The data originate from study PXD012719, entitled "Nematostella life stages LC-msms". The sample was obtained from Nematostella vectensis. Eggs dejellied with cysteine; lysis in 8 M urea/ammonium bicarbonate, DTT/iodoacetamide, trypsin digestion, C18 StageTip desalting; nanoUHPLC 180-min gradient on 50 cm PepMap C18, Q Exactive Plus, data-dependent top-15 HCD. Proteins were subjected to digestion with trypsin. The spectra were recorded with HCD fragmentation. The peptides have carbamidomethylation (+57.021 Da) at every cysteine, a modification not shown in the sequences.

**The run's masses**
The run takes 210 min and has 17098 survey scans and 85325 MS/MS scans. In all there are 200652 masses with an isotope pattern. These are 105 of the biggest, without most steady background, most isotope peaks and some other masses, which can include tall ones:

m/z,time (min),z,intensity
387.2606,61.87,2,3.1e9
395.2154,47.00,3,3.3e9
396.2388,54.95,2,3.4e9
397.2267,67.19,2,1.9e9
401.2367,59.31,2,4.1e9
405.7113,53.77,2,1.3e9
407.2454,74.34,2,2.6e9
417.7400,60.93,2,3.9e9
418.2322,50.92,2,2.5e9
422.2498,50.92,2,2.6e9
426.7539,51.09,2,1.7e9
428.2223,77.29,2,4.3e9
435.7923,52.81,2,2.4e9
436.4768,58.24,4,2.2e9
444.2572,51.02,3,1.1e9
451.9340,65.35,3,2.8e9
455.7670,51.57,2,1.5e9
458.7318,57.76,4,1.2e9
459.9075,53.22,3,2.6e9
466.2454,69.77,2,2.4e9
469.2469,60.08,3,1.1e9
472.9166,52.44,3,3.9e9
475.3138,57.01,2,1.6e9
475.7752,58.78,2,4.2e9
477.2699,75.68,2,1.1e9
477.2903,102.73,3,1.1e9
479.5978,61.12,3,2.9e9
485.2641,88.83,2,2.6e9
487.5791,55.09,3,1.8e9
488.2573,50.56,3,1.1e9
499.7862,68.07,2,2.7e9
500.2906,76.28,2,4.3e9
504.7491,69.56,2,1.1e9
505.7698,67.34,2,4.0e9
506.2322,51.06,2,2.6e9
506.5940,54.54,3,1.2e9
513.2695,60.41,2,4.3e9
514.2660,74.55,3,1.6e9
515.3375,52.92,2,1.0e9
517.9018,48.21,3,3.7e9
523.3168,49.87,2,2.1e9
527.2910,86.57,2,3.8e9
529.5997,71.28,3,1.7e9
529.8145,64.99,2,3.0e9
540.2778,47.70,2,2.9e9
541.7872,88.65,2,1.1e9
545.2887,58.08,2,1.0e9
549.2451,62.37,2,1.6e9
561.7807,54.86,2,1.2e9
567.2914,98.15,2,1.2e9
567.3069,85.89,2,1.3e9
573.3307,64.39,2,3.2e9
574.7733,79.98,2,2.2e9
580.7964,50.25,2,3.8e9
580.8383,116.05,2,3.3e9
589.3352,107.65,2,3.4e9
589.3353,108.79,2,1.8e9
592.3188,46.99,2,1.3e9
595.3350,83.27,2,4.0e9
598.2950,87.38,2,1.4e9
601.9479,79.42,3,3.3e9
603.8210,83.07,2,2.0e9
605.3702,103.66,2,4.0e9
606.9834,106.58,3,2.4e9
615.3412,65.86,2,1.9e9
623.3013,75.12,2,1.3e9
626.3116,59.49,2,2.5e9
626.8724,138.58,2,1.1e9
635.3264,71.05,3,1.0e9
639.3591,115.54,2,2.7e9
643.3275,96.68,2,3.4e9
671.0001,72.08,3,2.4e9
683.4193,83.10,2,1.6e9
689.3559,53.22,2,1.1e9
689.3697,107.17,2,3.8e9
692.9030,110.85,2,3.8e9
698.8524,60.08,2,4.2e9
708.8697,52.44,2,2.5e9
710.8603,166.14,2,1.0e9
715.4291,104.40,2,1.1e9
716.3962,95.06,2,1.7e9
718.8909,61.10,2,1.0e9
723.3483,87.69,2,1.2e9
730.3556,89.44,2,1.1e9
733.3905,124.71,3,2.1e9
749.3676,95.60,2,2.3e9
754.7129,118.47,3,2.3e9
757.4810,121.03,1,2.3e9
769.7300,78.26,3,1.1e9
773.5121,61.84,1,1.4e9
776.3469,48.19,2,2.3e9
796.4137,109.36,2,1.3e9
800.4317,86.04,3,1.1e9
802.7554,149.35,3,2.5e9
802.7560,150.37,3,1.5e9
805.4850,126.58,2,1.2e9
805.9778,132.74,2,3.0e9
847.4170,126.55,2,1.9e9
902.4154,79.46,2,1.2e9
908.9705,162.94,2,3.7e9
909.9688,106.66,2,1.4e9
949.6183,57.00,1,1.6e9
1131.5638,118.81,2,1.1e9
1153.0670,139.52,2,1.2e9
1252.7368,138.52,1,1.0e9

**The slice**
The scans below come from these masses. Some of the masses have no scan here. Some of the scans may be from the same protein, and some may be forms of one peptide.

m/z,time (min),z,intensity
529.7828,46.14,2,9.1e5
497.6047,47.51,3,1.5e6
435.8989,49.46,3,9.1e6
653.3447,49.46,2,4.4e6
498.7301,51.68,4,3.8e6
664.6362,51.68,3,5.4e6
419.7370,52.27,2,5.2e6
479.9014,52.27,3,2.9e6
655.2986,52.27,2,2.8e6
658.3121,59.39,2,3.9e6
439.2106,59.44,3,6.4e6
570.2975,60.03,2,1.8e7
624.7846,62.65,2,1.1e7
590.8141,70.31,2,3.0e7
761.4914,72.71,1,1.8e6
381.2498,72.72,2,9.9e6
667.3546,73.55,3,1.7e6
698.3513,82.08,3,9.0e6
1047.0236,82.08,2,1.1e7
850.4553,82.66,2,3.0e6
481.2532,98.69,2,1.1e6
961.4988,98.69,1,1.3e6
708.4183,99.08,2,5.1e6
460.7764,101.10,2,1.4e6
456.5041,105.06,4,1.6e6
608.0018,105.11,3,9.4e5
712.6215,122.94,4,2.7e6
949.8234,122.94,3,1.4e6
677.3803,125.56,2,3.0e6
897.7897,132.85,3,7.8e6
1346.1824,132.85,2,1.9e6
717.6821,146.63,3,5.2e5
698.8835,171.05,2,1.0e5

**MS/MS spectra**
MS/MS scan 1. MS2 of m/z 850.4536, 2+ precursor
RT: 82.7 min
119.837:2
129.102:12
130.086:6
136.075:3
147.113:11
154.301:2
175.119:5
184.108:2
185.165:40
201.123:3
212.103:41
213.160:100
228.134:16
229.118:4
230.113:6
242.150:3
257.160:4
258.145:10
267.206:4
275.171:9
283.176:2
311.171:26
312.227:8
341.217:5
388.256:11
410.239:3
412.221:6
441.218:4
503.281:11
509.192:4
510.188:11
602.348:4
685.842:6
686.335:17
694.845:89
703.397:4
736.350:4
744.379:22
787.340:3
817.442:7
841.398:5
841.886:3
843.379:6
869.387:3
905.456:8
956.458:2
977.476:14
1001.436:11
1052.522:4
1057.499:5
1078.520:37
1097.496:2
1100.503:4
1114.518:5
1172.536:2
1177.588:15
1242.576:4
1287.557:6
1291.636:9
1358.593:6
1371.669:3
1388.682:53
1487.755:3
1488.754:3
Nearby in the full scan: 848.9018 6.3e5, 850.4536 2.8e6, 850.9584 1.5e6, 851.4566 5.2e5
Peptide: IVVPNVTCNTVDIQK
Match confidence: high
Also possible: none
Protein: Cilia- and flagella-associated protein 52 (NEMVEDRAFT_v1g84810, A7RKM0)
Peak labels: {"y1-18": 129.102, "y1-17": 130.086, "y1": 147.113, "int. PN-28": 184.108, "a2": 185.165, "int. VT": 201.123, "int. PN": 212.103, "b2": 213.160, "int. DI": 229.118, "int. IQ": 242.150, "y2-18": 257.160, "y2-17": 258.145, "y2": 275.171, "int. VPN": 311.171, "b3": 312.227, "y3": 388.256, "int. VVPN": 410.239, "int. PNVT": 412.221, "y4": 503.281, "y5": 602.348, "y12-18^2": 685.842, "y12-17^2": 686.335, "y12^2": 694.845, "y6": 703.397, "y13^2": 744.379, "y7": 817.442, "y8": 977.476, "y9": 1078.520, "y10": 1177.588, "y11": 1291.636, "y12": 1388.682, "y13": 1487.755, "y13 13C": 1488.754}

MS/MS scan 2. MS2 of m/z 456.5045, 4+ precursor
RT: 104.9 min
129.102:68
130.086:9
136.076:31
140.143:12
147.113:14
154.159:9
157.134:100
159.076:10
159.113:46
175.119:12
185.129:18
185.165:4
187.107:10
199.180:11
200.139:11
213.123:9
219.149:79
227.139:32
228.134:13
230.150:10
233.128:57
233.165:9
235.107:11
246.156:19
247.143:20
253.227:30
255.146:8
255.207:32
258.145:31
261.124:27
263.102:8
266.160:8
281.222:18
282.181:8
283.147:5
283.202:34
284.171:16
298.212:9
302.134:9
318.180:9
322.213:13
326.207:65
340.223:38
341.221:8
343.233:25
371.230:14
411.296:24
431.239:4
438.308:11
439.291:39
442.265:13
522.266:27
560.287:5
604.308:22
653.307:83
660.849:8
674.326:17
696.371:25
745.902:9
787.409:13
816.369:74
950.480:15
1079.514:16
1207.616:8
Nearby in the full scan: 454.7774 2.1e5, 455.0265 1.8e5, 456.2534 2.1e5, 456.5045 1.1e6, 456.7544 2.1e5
Peptide: AIFVALKEYINEFHK picked at isotope +1
Match confidence: high
Also possible: none
Protein: Adenylyl cyclase-associated protein (NEMVEDRAFT_v1g161560, A7RQH5)
Peak labels: {"y1-18": 129.102, "y1-17": 130.086, "imm. Y": 136.076, "y1": 147.113, "a2": 157.134, "b2": 185.129, "y2-18": 266.160, "y2": 284.171, "int. FVA": 318.180, "int. LKE": 371.230, "y3": 431.239, "int. ALKE": 442.265, "y4": 560.287, "y9^2": 604.308, "y10^2": 660.849, "y5": 674.326, "y12^2": 745.902, "y6": 787.409, "y7": 950.480, "y8": 1079.514, "y9": 1207.616}

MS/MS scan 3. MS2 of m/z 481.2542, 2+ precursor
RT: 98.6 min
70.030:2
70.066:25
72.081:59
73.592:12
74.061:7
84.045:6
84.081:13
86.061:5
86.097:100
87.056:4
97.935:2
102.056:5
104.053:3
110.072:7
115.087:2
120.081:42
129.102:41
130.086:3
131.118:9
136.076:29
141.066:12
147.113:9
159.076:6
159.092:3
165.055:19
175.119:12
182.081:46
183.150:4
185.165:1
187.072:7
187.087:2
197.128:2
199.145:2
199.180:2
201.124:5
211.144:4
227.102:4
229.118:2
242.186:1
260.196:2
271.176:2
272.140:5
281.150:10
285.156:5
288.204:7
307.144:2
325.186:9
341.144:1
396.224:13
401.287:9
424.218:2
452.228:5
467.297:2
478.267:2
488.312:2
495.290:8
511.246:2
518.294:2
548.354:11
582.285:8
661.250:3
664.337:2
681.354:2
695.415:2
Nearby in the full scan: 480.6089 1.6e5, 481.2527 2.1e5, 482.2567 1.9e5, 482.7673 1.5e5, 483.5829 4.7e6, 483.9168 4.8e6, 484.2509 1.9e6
Peptide: ADPLNAVVY
Match confidence: high
Also possible: none
Protein: U6 snRNA-associated Sm-like protein LSm8 (LSM8, A7RIQ2)
Peak labels: {"imm. P": 70.066, "imm. V": 72.081, "imm. L/I": 86.097, "imm. N": 87.056, "imm. Y": 136.076, "a2": 159.076, "y1": 182.081, "int. PL-28": 183.150, "b2": 187.072, "int. VV": 199.145, "int. PL": 211.144, "y2": 281.150, "int. NAV": 285.156, "int. PLN": 325.186, "int. PLNA": 396.224, "int. PLNAV": 495.290, "b5": 511.246, "b6": 582.285, "b7-17": 664.337, "b7": 681.354}

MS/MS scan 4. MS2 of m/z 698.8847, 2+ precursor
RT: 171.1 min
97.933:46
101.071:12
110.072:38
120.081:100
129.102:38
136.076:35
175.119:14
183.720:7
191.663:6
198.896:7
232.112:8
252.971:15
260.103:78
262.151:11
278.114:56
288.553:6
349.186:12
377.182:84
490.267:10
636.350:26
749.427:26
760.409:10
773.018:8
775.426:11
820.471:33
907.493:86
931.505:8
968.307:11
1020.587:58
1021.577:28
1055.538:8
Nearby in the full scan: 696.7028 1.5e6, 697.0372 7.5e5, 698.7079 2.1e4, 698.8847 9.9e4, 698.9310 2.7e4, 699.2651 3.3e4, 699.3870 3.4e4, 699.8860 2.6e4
Peptide: [Carbamyl]-SFVLSAINFISR
Match confidence: fairly high
Also possible: none
Protein: Transmembrane protein 33 (NEMVEDRAFT_v1g107256, A7S746)
Peak labels: {"imm. F": 120.081, "y1": 175.119, "b2-18": 260.103, "y2": 262.151, "b2": 278.114, "a3": 349.186, "b3": 377.182, "b4": 490.267, "y5": 636.350, "y6": 749.427, "y7": 820.471, "y8": 907.493, "y9": 1020.587}

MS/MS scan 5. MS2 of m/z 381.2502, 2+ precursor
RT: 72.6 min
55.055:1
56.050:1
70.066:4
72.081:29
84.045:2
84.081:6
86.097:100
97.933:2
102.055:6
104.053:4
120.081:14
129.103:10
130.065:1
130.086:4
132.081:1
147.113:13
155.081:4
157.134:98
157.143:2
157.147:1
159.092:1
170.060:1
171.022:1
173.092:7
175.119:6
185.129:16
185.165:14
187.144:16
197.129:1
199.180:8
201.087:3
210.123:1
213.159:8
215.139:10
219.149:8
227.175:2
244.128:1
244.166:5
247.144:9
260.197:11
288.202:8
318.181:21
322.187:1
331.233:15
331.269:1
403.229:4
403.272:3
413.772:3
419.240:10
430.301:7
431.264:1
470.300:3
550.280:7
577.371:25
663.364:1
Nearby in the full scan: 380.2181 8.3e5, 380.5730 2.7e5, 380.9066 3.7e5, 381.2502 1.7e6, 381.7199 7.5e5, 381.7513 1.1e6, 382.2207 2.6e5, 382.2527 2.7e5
Peptide: AIFVALK
Match confidence: high
Also possible: none
Protein: Adenylyl cyclase-associated protein (NEMVEDRAFT_v1g161560, A7RQH5)
Peak labels: {"imm. V": 72.081, "imm. K-17": 84.081, "imm. L/I": 86.097, "imm. F": 120.081, "y1-18": 129.103, "y1-17": 130.086, "y1": 147.113, "a2": 157.134, "b2": 185.129, "int. FV-28": 219.149, "int. FV": 247.144, "y2": 260.197, "int. FVA": 318.181, "y3": 331.233, "a4": 403.272, "y4": 430.301, "b4": 431.264, "y5": 577.371}

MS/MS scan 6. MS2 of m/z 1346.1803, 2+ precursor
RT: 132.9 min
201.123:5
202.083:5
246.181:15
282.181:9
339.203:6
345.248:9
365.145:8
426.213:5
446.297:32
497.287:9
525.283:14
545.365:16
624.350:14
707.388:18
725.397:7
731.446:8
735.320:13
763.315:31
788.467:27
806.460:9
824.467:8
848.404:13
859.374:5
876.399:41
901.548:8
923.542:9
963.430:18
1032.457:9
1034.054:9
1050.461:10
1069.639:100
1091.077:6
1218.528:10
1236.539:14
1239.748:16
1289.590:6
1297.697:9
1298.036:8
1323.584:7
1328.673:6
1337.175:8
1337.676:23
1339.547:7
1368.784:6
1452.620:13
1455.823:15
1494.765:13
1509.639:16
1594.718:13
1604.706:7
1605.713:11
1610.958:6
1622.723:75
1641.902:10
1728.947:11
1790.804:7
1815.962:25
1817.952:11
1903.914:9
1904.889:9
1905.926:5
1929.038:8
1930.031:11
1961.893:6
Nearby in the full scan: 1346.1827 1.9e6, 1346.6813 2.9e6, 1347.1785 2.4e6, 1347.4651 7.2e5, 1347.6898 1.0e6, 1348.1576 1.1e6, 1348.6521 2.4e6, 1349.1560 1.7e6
Peptide: SNYFNHLSSWSEGIPALGWVTVVK
Match confidence: high
Also possible: none
Protein: Adenylyl cyclase-associated protein (NEMVEDRAFT_v1g161560, A7RQH5)
Peak labels: {"int. LS": 201.123, "b2": 202.083, "y2": 246.181, "int. IPA": 282.181, "int. GIPA": 339.203, "y3": 345.248, "b3": 365.145, "y4": 446.297, "int. PALGW": 525.283, "y5": 545.365, "int. PALGWV": 624.350, "y6": 731.446, "a6": 735.320, "b6": 763.315, "y7": 788.467, "a7": 848.404, "b7-17": 859.374, "b7": 876.399, "y8": 901.548, "b8": 963.430, "b9-18": 1032.457, "b9": 1050.461, "y10": 1069.639, "b10-18": 1218.528, "b10": 1236.539, "y12": 1239.748, "b11": 1323.584, "precursor-18^2": 1337.175, "precursor-17^2": 1337.676, "y13": 1368.784, "b12": 1452.620, "y14": 1455.823, "b13": 1509.639, "a14": 1594.718, "b14-18": 1604.706, "b14-17": 1605.713, "b14": 1622.723, "y15": 1641.902, "y16": 1728.947, "b16": 1790.804, "y17": 1815.962, "b17": 1903.914, "y18": 1929.038, "y18 13C": 1930.031}

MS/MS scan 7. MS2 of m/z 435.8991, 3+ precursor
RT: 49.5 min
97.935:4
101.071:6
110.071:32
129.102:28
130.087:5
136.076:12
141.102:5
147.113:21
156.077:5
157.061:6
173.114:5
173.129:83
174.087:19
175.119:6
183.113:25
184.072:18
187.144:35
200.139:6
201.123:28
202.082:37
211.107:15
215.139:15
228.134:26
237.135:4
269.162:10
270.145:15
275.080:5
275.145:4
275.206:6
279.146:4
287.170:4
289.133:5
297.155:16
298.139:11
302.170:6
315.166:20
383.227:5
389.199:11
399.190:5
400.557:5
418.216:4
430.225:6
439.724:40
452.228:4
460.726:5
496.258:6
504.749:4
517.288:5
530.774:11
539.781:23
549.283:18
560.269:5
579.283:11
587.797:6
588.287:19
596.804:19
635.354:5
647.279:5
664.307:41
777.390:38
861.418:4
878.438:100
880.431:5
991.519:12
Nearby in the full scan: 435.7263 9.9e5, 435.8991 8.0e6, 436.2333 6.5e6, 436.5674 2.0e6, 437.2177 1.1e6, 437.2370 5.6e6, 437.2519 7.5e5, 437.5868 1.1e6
Peptide: INSITLDNCKK
Match confidence: high
Also possible: none
Protein: Adenylyl cyclase-associated protein (NEMVEDRAFT_v1g161560, A7RQH5)
Peak labels: {"y1-18": 129.102, "y1-17": 130.087, "y1": 147.113, "int. SI-28": 173.129, "int. NS-28": 174.087, "int. SI-18": 183.113, "int. NS-18": 184.072, "int. IT-28": 187.144, "a2": 200.139, "int. SI": 201.123, "int. NS": 202.082, "b2-17": 211.107, "int. IT": 215.139, "b2": 228.134, "int. NC": 275.080, "y4^2": 275.145, "y2": 275.206, "a3": 287.170, "int. CK": 289.133, "b3-18": 297.155, "b3-17": 298.139, "int. SIT": 302.170, "b3": 315.166, "y6^2": 389.199, "y3-17": 418.216, "precursor-17^3": 430.225, "y7^2": 439.724, "y9-18^2": 530.774, "y9^2": 539.781, "y4": 549.283, "y10-18^2": 587.797, "y10-17^2": 588.287, "y10^2": 596.804, "y5-17": 647.279, "y5": 664.307, "y6": 777.390, "y7-17": 861.418, "y7": 878.438, "y8": 991.519}

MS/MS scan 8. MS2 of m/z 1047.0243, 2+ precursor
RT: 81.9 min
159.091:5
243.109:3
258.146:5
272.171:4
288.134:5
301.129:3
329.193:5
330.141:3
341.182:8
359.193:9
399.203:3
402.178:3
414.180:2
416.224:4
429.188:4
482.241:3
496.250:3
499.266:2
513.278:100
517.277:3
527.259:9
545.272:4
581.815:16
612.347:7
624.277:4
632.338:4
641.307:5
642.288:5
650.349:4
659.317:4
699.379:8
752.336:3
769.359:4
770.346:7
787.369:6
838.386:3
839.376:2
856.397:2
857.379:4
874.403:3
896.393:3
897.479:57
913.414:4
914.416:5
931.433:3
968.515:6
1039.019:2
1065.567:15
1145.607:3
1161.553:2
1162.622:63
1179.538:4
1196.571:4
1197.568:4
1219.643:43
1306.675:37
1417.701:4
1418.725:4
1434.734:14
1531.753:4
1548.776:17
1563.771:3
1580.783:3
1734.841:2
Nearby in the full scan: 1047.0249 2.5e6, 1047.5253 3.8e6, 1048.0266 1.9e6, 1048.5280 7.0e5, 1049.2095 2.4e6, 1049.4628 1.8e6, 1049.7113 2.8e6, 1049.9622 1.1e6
Peptide: SGLTWNQSGPPAPTSVPSGPR
Match confidence: high
Also possible: none
Protein: Adenylyl cyclase-associated protein (NEMVEDRAFT_v1g161560, A7RQH5)
Peak labels: {"imm. W": 159.091, "int. NQ": 243.109, "b3": 258.146, "y2": 272.171, "int. TW": 288.134, "int. WN": 301.129, "y3": 329.193, "int. NQS": 330.141, "b4-18": 341.182, "b4": 359.193, "y4-17": 399.203, "int. TWN": 402.178, "y4": 416.224, "int. WNQ": 429.188, "y5-17": 496.250, "y5": 513.278, "a5": 517.277, "b5-18": 527.259, "b5": 545.272, "y12^2": 581.815, "y6": 612.347, "b6-18": 641.307, "b6-17": 642.288, "b6": 659.317, "y7": 699.379, "b7-18": 769.359, "b7-17": 770.346, "b7": 787.369, "b8-18": 856.397, "b8-17": 857.379, "b8": 874.403, "y9": 897.479, "b9-18": 913.414, "b9": 931.433, "y10": 968.515, "y11": 1065.567, "y12": 1162.622, "b12-17": 1179.538, "b12": 1196.571, "b12 13C": 1197.568, "y13": 1219.643, "y14": 1306.675, "y15-17": 1417.701, "y15": 1434.734, "y16-17": 1531.753, "y16": 1548.776, "b16": 1580.783}

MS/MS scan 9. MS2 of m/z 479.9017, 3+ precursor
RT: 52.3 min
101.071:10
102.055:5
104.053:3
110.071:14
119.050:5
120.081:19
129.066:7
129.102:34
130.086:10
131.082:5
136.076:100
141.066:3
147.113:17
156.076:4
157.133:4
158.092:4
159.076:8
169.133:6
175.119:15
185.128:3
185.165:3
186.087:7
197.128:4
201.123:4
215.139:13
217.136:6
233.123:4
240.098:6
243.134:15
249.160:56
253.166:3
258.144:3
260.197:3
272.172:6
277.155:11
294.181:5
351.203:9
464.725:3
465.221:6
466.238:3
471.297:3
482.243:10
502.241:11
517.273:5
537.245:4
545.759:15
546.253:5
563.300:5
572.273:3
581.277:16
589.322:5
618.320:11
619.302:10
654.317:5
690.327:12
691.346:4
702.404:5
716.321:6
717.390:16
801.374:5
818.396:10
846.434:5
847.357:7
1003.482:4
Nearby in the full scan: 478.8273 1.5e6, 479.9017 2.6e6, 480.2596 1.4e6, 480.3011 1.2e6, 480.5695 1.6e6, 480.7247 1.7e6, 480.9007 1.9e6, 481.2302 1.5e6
Peptide: YLASGQQAHMGFK
Match confidence: high
Also possible: none
Protein: Cilia- and flagella-associated protein 52 (NEMVEDRAFT_v1g84810, A7RKM0)
Peak labels: {"imm. Q": 101.071, "imm. M": 104.053, "imm. H": 110.071, "imm. F": 120.081, "y1-18": 129.102, "y1-17": 130.086, "int. AS-28": 131.082, "imm. Y": 136.076, "int. AS-18": 141.066, "y1": 147.113, "int. LA-28": 157.133, "int. GQ-28": 158.092, "int. AS": 159.076, "int. LA": 185.128, "int. GQ": 186.087, "a2": 249.160, "b2": 277.155, "y2": 294.181, "y3": 351.203, "y4-17": 465.221, "y4": 482.243, "y9^2": 502.241, "y10-17^2": 537.245, "y10^2": 545.759, "y11-18^2": 572.273, "y11^2": 581.277, "y5": 619.302, "y7": 818.396, "y9": 1003.482}

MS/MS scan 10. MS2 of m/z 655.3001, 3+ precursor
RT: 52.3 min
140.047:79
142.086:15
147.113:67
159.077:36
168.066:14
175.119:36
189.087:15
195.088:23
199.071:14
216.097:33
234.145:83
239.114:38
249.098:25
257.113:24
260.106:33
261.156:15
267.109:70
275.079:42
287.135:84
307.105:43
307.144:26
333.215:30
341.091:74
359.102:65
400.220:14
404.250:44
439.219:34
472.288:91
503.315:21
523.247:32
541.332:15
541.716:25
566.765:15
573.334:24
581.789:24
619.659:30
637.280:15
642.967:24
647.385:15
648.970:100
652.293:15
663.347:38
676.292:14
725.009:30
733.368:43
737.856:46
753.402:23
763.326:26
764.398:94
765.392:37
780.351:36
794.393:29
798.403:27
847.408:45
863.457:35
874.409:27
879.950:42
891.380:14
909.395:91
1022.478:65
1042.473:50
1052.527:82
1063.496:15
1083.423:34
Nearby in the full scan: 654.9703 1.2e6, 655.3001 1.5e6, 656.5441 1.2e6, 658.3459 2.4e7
Peptide: Q[Deamidated]SCLSGHTDNVTCVAVSK
Match confidence: medium
Also possible: QSCLSGHTDNVTCVAVSK picked at isotope +1 - very low
Protein: Cilia- and flagella-associated protein 52 (NEMVEDRAFT_v1g84810, A7RKM0)
Peak labels (top candidate): {"y1": 147.113, "a2": 189.087, "b2-18": 199.071, "y2": 234.145, "y3": 333.215, "b3-18": 359.102, "y4": 404.250, "y5": 503.315, "y6": 663.347, "y14^2": 737.856, "y7": 764.398, "y15^2": 794.393, "y16^2": 874.409, "b17^2": 909.395, "b10-18": 1083.423}

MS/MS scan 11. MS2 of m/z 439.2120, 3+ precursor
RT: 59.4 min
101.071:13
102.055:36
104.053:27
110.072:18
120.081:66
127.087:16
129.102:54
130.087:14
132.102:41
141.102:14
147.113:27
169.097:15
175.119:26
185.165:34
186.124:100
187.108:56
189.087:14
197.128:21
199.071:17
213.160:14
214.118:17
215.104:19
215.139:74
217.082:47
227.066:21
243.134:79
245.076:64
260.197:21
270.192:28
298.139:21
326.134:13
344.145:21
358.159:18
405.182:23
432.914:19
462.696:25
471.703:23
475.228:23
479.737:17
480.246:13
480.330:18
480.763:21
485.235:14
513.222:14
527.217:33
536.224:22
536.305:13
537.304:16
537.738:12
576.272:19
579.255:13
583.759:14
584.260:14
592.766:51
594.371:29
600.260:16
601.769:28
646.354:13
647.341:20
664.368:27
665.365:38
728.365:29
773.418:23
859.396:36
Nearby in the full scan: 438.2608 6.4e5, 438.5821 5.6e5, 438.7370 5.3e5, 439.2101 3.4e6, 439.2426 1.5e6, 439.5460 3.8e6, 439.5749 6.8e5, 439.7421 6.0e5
Peptide: IEDVMKDHSEL
Match confidence: high
Also possible: none
Protein: Mesencephalic astrocyte-derived neurotrophic factor homolog (NEMVEDRAFT_v1g84327, A7RKA3)
Peak labels: {"imm. E": 102.055, "imm. M": 104.053, "imm. H": 110.072, "y1": 132.102, "a2": 215.139, "b2": 243.134, "int. EDV-18": 326.134, "int. EDV": 344.145, "b3": 358.159, "y8^2": 479.737, "y4": 485.235, "b10-18^2": 583.759, "b10-18^2 13C": 584.260, "b10^2": 592.766, "y5": 600.260, "y10^2": 601.769, "y7": 859.396}

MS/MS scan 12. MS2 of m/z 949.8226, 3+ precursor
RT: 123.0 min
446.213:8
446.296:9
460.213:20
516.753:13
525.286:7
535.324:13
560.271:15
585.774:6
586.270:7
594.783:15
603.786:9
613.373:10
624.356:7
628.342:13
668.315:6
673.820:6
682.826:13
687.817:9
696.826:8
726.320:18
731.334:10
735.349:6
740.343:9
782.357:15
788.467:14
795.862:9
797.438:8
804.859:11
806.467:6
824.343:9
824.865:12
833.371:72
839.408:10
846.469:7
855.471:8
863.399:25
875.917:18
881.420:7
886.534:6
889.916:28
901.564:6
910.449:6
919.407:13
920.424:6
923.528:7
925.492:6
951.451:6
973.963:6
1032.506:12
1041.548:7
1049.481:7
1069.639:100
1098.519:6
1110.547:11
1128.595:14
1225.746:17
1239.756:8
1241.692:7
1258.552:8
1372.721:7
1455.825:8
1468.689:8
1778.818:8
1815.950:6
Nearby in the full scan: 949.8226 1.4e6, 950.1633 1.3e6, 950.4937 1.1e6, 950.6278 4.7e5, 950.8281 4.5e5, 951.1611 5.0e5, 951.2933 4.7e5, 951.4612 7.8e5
Compared with scan 6, the neutral mass is about 156.10 Da heavier. Recurring here: scan 6's y4, y7, y10, y12, y14 and y17. Moved by the same mass: scan 6's b6 to 919.407 (b7 here), b7 to 1032.506 (b8 here), b14 to 1778.818 (b15 here).
Peptide: RSNYFNHLSSWSEGIPALGWVTVVK
Match confidence: high
Also possible: none
Protein: Adenylyl cyclase-associated protein (NEMVEDRAFT_v1g161560, A7RQH5)
Peak labels: {"y4": 446.296, "b7^2": 460.213, "b8^2": 516.753, "y10^2": 535.324, "b9^2": 560.271, "b10-18^2": 594.783, "b10^2": 603.786, "b5": 668.315, "b11-18^2": 687.817, "b11^2": 696.826, "b12-18^2": 731.334, "b12^2": 740.343, "b6": 782.357, "y7": 788.467, "b13-18^2": 795.862, "b13^2": 804.859, "b14-17^2": 824.865, "b14^2": 833.371, "b15^2": 889.916, "b7": 919.407, "b17^2": 973.963, "b8": 1032.506, "y10": 1069.639, "y12": 1239.756, "y14": 1455.825, "b15": 1778.818, "y17": 1815.950}

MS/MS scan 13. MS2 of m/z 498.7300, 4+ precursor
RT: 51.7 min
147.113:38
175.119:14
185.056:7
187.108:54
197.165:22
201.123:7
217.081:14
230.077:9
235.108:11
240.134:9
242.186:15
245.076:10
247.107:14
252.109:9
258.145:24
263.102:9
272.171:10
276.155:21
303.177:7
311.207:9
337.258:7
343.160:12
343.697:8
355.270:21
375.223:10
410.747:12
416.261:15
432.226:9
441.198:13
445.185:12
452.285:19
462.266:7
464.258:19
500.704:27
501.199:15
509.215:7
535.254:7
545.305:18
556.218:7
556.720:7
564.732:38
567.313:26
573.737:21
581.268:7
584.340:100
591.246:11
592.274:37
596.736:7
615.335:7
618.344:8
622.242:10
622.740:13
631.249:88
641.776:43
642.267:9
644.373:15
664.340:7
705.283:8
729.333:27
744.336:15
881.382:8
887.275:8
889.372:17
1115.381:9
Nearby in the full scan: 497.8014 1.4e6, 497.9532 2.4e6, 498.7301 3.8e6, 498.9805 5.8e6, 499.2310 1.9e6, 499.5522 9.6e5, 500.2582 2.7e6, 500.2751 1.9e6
Peptide: KILNDFDEQCHGCVEK
Match confidence: high
Also possible: none
Protein: Mesencephalic astrocyte-derived neurotrophic factor homolog (NEMVEDRAFT_v1g84327, A7RKA3)
Peak labels: {"y1": 147.113, "int. DE-28": 217.081, "int. ND": 230.077, "int. DF-28": 235.108, "b2": 242.186, "int. DE": 245.076, "y2-18": 258.145, "int. DF": 263.102, "y2": 276.155, "b3-18": 337.258, "int. LND": 343.160, "b3": 355.270, "y3": 375.223, "y7^2": 445.185, "b4-17": 452.285, "y8-17^2": 500.704, "y8^2": 509.215, "y4": 535.254, "y9-18^2": 564.732, "b5-17": 567.313, "y9^2": 573.737, "b5": 584.340, "y5": 592.274, "y10-18^2": 622.242, "y10-17^2": 622.740, "y10^2": 631.249, "y6": 729.333, "y7": 889.372}

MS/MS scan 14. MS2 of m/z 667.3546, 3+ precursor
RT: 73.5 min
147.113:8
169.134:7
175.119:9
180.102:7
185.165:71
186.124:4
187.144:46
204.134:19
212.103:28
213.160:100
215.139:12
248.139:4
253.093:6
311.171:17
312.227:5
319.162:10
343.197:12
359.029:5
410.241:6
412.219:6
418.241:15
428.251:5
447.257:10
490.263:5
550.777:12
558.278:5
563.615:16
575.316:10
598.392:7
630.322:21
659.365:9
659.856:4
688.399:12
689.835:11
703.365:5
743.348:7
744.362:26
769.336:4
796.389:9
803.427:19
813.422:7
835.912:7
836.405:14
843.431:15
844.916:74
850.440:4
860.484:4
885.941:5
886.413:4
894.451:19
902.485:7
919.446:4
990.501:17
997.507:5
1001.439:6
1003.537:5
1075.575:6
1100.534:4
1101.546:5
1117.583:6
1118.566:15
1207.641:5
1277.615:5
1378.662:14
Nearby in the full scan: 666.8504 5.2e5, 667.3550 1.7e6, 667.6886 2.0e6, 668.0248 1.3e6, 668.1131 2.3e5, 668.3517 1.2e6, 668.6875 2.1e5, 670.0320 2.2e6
Relative to scan 1, the neutral mass is about 300.15 Da heavier. Recurring here: that scan's b2, b3 and y1. Moved by the same mass: scan 1's y2 to 575.316 (y5 here), y3 to 688.399 (y6 here), y4 to 803.427 (y7 here), y5 to 902.485 (y8 here), y6 to 1003.537 (y9 here).
Peptide: IVVPNVTCNTVDIQKDGK
Match confidence: high
Also possible: none
Protein: Cilia- and flagella-associated protein 52 (NEMVEDRAFT_v1g84810, A7RKM0)
Peak labels: {"y1": 147.113, "a2": 185.165, "y2-18": 186.124, "y2": 204.134, "int. PN": 212.103, "b2": 213.160, "int. VPN": 311.171, "b3": 312.227, "y3": 319.162, "int. VVPN": 410.241, "int. PNVT": 412.219, "y4": 447.257, "y10-17^2": 550.777, "y15^3": 563.615, "y5": 575.316, "y6": 688.399, "y12^2": 689.835, "y14^2": 796.389, "y7": 803.427, "y15-18^2": 835.912, "y15-17^2": 836.405, "y15^2": 844.916, "y16-17^2": 885.941, "y16^2": 894.451, "y8": 902.485, "b9": 997.507, "y9": 1003.537, "y10": 1117.583, "y11": 1277.615, "y12": 1378.662}

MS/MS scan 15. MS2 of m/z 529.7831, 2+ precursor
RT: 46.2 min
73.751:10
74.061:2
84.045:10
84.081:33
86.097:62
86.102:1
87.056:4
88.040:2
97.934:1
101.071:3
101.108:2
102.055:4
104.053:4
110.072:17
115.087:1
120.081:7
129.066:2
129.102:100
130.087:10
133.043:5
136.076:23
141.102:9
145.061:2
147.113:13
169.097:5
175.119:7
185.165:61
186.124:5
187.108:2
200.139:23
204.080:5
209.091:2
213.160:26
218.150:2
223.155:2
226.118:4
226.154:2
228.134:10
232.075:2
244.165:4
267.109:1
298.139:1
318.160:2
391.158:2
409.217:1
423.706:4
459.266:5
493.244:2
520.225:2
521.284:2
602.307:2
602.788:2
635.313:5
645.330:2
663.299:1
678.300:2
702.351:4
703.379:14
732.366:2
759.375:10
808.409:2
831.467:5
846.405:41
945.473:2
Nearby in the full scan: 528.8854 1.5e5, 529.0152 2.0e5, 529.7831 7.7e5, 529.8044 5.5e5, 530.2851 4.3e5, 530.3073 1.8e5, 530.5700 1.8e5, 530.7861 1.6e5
Peptide: IVSGGGEGQVR
Match confidence: high
Also possible: none
Protein: Cilia- and flagella-associated protein 52 (NEMVEDRAFT_v1g84810, A7RKM0)
Peak labels: {"imm. E-18": 84.045, "imm. L/I": 86.097, "imm. Q": 101.071, "imm. E": 102.055, "y1": 175.119, "a2": 185.165, "b2": 213.160, "y9^2": 423.706, "y4": 459.266, "y6": 645.330, "y7": 702.351, "y8": 759.375, "y9": 846.405, "y10": 945.473}

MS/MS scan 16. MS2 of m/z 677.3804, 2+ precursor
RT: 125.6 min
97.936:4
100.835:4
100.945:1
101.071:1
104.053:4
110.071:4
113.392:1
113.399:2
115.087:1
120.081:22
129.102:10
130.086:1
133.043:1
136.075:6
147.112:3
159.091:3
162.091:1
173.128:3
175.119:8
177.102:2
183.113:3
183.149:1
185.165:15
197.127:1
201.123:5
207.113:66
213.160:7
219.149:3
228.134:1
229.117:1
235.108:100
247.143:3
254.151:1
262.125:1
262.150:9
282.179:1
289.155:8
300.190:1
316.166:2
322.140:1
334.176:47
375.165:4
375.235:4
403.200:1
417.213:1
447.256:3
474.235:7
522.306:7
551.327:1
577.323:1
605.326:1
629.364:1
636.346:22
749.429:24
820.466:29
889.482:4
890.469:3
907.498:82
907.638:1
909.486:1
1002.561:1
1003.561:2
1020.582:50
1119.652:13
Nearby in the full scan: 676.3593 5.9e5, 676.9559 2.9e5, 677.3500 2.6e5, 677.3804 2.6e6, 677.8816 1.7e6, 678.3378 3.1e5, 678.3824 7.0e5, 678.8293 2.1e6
Relative to scan 4, the neutral mass is about 43.01 Da lighter. Recurring here: that scan's y1, y2, y5, y6, y7, y8 and y9. Moved by the same mass: scan 4's b2 to 235.108, b3 to 334.176, b4 to 447.256.
Peptide: SFVLSAINFISR
Match confidence: high
Also possible: none
Protein: Transmembrane protein 33 (NEMVEDRAFT_v1g107256, A7S746)
Peak labels: {"imm. F": 120.081, "int. LS-28": 173.128, "y1": 175.119, "int. LS-18": 183.113, "int. VL-28": 185.165, "int. LS": 201.123, "a2": 207.113, "int. VL": 213.160, "int. FV-28": 219.149, "int. IN": 228.134, "b2": 235.108, "int. FV": 247.143, "y2": 262.150, "int. VLS-18": 282.179, "int. VLS": 300.190, "b3-18": 316.166, "b3": 334.176, "y3": 375.235, "b4": 447.256, "y4": 522.306, "y10-18^2": 551.327, "b6": 605.326, "y5": 636.346, "y6": 749.429, "y7": 820.466, "y8-18": 889.482, "y8-17": 890.469, "y8": 907.498, "y9-17": 1003.561, "y9": 1020.582, "y10": 1119.652}

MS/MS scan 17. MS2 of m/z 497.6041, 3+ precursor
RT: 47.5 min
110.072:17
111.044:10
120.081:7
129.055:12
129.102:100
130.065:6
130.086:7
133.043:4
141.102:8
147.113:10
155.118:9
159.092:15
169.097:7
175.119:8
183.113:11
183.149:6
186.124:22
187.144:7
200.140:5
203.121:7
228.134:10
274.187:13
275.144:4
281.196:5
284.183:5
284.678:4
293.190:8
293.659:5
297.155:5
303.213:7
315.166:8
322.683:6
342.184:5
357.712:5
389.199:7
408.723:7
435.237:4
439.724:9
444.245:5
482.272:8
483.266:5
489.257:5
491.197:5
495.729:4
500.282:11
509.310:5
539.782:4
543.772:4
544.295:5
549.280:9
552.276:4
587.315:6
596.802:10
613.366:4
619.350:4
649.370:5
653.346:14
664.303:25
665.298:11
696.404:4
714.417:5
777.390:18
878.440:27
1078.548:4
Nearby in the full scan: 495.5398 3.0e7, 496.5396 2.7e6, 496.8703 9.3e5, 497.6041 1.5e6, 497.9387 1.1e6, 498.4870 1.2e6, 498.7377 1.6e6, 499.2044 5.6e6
Compared with scan 7, this peptide measures about 185.12 Da heavier. Recurring here: that scan's y4^2, y5, y6, y6^2, y7, y7^2, y9^2 and y10^2. Moved by the same mass: that scan's b3 to 500.282 (b5 here).
Peptide: GKINSITLDNCKK
Match confidence: high
Also possible: none
Protein: Adenylyl cyclase-associated protein (NEMVEDRAFT_v1g161560, A7RQH5)
Peak labels: {"y1-18": 129.102, "y1-17": 130.086, "imm. C(cam)": 133.043, "b3-18^2": 141.102, "y1": 147.113, "b2-17": 169.097, "b2": 186.124, "y4^2": 275.144, "b3-18": 281.196, "int. INS-18": 297.155, "int. INS": 315.166, "b7^2": 357.712, "y6^2": 389.199, "y3": 435.237, "y7^2": 439.724, "b5-18": 482.272, "b5": 500.282, "y9^2": 539.782, "y4": 549.280, "y10^2": 596.802, "b6": 613.366, "y11^2": 653.346, "y5": 664.303, "b7-18": 696.404, "b7": 714.417, "y6": 777.390, "y7": 878.440, "y9": 1078.548}

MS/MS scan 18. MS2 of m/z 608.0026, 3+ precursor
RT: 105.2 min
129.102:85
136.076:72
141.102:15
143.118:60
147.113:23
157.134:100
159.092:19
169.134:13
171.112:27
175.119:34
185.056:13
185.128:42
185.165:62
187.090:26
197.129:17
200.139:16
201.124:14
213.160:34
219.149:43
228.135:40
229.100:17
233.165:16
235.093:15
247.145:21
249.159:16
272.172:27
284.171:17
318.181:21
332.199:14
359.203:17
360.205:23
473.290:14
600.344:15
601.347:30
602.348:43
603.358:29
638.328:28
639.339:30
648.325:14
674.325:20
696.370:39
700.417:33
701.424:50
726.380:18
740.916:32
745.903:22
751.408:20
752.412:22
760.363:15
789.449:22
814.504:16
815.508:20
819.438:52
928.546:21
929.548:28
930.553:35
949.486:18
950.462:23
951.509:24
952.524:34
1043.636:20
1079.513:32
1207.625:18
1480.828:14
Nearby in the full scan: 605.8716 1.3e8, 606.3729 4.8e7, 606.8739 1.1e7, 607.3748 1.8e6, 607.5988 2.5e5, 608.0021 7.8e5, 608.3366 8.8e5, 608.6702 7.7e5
Peptide: AIFVALKEYINEFHK
Match confidence: high
Also possible: none
Protein: Adenylyl cyclase-associated protein (NEMVEDRAFT_v1g161560, A7RQH5)
Peak labels: {"y1-18": 129.102, "imm. Y": 136.076, "y1": 147.113, "a2": 157.134, "b2": 185.128, "y2": 284.171, "int. FVA": 318.181, "b3": 332.199, "y5": 674.325, "y12^2": 745.903, "y13^2": 819.438, "y7": 950.462, "y8": 1079.513, "y9": 1207.625}

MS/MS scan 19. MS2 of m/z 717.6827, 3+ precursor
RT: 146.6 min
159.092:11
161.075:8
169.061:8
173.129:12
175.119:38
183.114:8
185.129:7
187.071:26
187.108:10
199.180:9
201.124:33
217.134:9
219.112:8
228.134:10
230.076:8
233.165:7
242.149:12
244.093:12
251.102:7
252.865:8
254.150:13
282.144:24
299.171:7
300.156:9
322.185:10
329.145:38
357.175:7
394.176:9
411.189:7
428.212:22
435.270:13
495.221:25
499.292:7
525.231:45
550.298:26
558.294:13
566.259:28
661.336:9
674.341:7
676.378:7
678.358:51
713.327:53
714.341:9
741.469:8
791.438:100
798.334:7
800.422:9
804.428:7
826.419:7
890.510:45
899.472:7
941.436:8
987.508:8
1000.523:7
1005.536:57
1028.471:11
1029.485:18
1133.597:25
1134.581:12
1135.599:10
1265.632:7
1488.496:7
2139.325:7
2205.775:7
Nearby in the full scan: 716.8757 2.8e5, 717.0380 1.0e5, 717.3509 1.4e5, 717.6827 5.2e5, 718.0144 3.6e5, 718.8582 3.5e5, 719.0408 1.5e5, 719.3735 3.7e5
Peptide: VNDVVFPFGFSDIFATCSK picked at isotope +1
Match confidence: high
Also possible: none
Protein: Cilia- and flagella-associated protein 52 (NEMVEDRAFT_v1g84810, A7RKM0)
Peak labels: {"b3": 329.145, "y3": 394.176, "b4-17": 411.189, "b4": 428.212, "y4": 495.221, "y5": 566.259, "y6": 713.327, "y7": 826.419, "y8": 941.436, "y9": 1028.471}

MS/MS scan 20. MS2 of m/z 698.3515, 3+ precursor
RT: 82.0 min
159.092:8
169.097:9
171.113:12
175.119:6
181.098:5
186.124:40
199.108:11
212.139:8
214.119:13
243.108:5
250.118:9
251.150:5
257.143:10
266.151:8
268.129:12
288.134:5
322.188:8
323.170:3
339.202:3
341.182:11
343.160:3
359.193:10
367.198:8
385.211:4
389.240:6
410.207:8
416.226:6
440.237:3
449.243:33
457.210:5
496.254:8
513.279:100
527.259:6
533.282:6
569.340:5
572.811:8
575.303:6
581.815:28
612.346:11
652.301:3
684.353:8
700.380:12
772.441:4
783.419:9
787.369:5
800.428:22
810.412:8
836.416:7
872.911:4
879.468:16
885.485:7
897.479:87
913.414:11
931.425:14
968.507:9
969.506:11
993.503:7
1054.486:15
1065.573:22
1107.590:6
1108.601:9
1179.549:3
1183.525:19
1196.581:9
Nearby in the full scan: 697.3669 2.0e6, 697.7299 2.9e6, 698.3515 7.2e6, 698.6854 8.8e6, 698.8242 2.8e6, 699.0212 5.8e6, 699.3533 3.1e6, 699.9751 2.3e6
Same neutral mass as scan 8, in a different charge state and at about the same time. The peaks in common include scan 8's b12, y4, y5, y6, y9, y10, y11 and y12^2.
Peptide: SGLTWNQSGPPAPTSVPSGPR
Match confidence: high
Also possible: none
Protein: Adenylyl cyclase-associated protein (NEMVEDRAFT_v1g161560, A7RQH5)
Peak labels: {"imm. W": 159.092, "int. PA": 169.097, "int. GL": 171.113, "y1": 175.119, "int. PT-18": 181.098, "int. PT": 199.108, "int. NQ": 243.108, "y5^2": 257.143, "int. PPA": 266.151, "int. TW": 288.134, "int. GPPA": 323.170, "b4-18": 341.182, "b4": 359.193, "int. PAPT": 367.198, "int. PTSV": 385.211, "y4": 416.226, "y9-18^2": 440.237, "y9^2": 449.243, "y5-17": 496.254, "y5": 513.279, "b5-18": 527.259, "y12-18^2": 572.811, "y12^2": 581.815, "y6": 612.346, "b7": 787.369, "y8": 800.428, "y9-18": 879.468, "y9": 897.479, "b9-18": 913.414, "b9": 931.425, "y10": 968.507, "y10 13C": 969.506, "y11": 1065.573, "b12-17": 1179.549, "b12": 1196.581}

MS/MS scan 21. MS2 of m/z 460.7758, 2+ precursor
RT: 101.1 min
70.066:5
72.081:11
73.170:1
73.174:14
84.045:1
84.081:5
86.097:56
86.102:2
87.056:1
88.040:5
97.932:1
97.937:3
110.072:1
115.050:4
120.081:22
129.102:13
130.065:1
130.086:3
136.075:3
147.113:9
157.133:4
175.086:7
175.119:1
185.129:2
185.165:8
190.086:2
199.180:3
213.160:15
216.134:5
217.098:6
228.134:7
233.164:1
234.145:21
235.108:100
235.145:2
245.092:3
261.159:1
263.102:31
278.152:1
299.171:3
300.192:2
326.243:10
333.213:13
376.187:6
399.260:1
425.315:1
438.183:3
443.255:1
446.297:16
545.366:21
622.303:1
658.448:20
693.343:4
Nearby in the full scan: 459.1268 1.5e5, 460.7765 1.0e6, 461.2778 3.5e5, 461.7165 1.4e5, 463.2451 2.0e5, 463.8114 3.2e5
Peptide: DFLVLVSK
Match confidence: high
Also possible: none
Protein: Adenylyl cyclase-associated protein (NEMVEDRAFT_v1g161560, A7RQH5)
Peak labels: {"imm. V": 72.081, "imm. K-17": 84.081, "imm. L/I": 86.097, "a1": 88.040, "imm. F": 120.081, "y1-18": 129.102, "y1-17": 130.086, "y1": 147.113, "int. LV-28": 185.165, "int. LV": 213.160, "y2-18": 216.134, "int. FL-28": 233.164, "y2": 234.145, "a2": 235.108, "b2-18": 245.092, "int. FL": 261.159, "b2": 263.102, "int. LVS": 300.192, "int. LVL": 326.243, "y3": 333.213, "b3": 376.187, "int. VLVS": 399.260, "int. LVLV": 425.315, "y4": 446.297, "y5": 545.366, "y6": 658.448}

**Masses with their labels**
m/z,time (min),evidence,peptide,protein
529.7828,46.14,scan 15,IVSGGGEGQVR,Cilia- and flagella-associated protein 52 (A7RKM0)
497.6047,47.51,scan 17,GKINSITLDNCKK,Adenylyl cyclase-associated protein (A7RQH5)
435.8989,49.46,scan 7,INSITLDNCKK,Adenylyl cyclase-associated protein (A7RQH5)
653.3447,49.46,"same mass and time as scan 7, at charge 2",INSITLDNCKK,Adenylyl cyclase-associated protein (A7RQH5)
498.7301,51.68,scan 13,KILNDFDEQCHGCVEK,Mesencephalic astrocyte-derived neurotrophic factor homolog (A7RKA3)
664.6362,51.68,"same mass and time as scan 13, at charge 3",KILNDFDEQCHGCVEK,Mesencephalic astrocyte-derived neurotrophic factor homolog (A7RKA3)
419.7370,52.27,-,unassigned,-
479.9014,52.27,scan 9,YLASGQQAHMGFK,Cilia- and flagella-associated protein 52 (A7RKM0)
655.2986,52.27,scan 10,Q[Deamidated]SCLSGHTDNVTCVAVSK (uncertain),Cilia- and flagella-associated protein 52 (A7RKM0)
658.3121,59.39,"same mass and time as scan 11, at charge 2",IEDVMKDHSEL,Mesencephalic astrocyte-derived neurotrophic factor homolog (A7RKA3)
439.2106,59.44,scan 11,IEDVMKDHSEL,Mesencephalic astrocyte-derived neurotrophic factor homolog (A7RKA3)
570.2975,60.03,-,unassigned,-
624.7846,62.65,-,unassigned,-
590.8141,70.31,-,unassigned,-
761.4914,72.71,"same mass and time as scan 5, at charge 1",AIFVALK,Adenylyl cyclase-associated protein (A7RQH5)
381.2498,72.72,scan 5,AIFVALK,Adenylyl cyclase-associated protein (A7RQH5)
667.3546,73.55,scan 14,IVVPNVTCNTVDIQKDGK,Cilia- and flagella-associated protein 52 (A7RKM0)
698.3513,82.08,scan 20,SGLTWNQSGPPAPTSVPSGPR,Adenylyl cyclase-associated protein (A7RQH5)
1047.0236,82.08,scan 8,SGLTWNQSGPPAPTSVPSGPR,Adenylyl cyclase-associated protein (A7RQH5)
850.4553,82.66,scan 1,IVVPNVTCNTVDIQK,Cilia- and flagella-associated protein 52 (A7RKM0)
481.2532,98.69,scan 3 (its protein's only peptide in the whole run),ADPLNAVVY,LSM8 (rests on one peptide)
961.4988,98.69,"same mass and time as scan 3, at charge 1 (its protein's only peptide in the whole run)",ADPLNAVVY,LSM8 (rests on one peptide)
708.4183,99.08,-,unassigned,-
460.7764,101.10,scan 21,DFLVLVSK,Adenylyl cyclase-associated protein (A7RQH5)
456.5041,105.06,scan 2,AIFVALKEYINEFHK picked at isotope +1,Adenylyl cyclase-associated protein (A7RQH5)
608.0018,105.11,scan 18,AIFVALKEYINEFHK,Adenylyl cyclase-associated protein (A7RQH5)
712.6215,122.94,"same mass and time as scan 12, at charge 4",RSNYFNHLSSWSEGIPALGWVTVVK,Adenylyl cyclase-associated protein (A7RQH5)
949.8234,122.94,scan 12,RSNYFNHLSSWSEGIPALGWVTVVK,Adenylyl cyclase-associated protein (A7RQH5)
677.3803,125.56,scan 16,SFVLSAINFISR,Transmembrane protein 33 (A7S746)
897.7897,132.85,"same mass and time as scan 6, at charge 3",SNYFNHLSSWSEGIPALGWVTVVK,Adenylyl cyclase-associated protein (A7RQH5)
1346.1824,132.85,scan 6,SNYFNHLSSWSEGIPALGWVTVVK,Adenylyl cyclase-associated protein (A7RQH5)
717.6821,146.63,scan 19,VNDVVFPFGFSDIFATCSK picked at isotope +1,Cilia- and flagella-associated protein 52 (A7RKM0)
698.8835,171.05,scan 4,[Carbamyl]-SFVLSAINFISR,Transmembrane protein 33 (A7S746)

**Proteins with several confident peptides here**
- Scans 1, 9, 10, 14, 15 and 19: 6 peptides of Cilia- and flagella-associated protein 52 (NEMVEDRAFT_v1g84810, A7RKM0). These scans cover residues 55-72, 76-88, 338-356, 373-390 and 435-445 of its 631 residues.
- Scans 2, 5, 6, 7, 8, 12, 17, 18, 20 and 21: 8 peptides of Adenylyl cyclase-associated protein (NEMVEDRAFT_v1g161560, A7RQH5). These scans cover residues 82-89, 121-145, 184-219 and 353-365 of its 463 residues.
- Scans 11 and 13: 2 peptides of Mesencephalic astrocyte-derived neurotrophic factor homolog (NEMVEDRAFT_v1g84327, A7RKA3). These scans cover residues 30-45 and 52-62 of its 62 residues.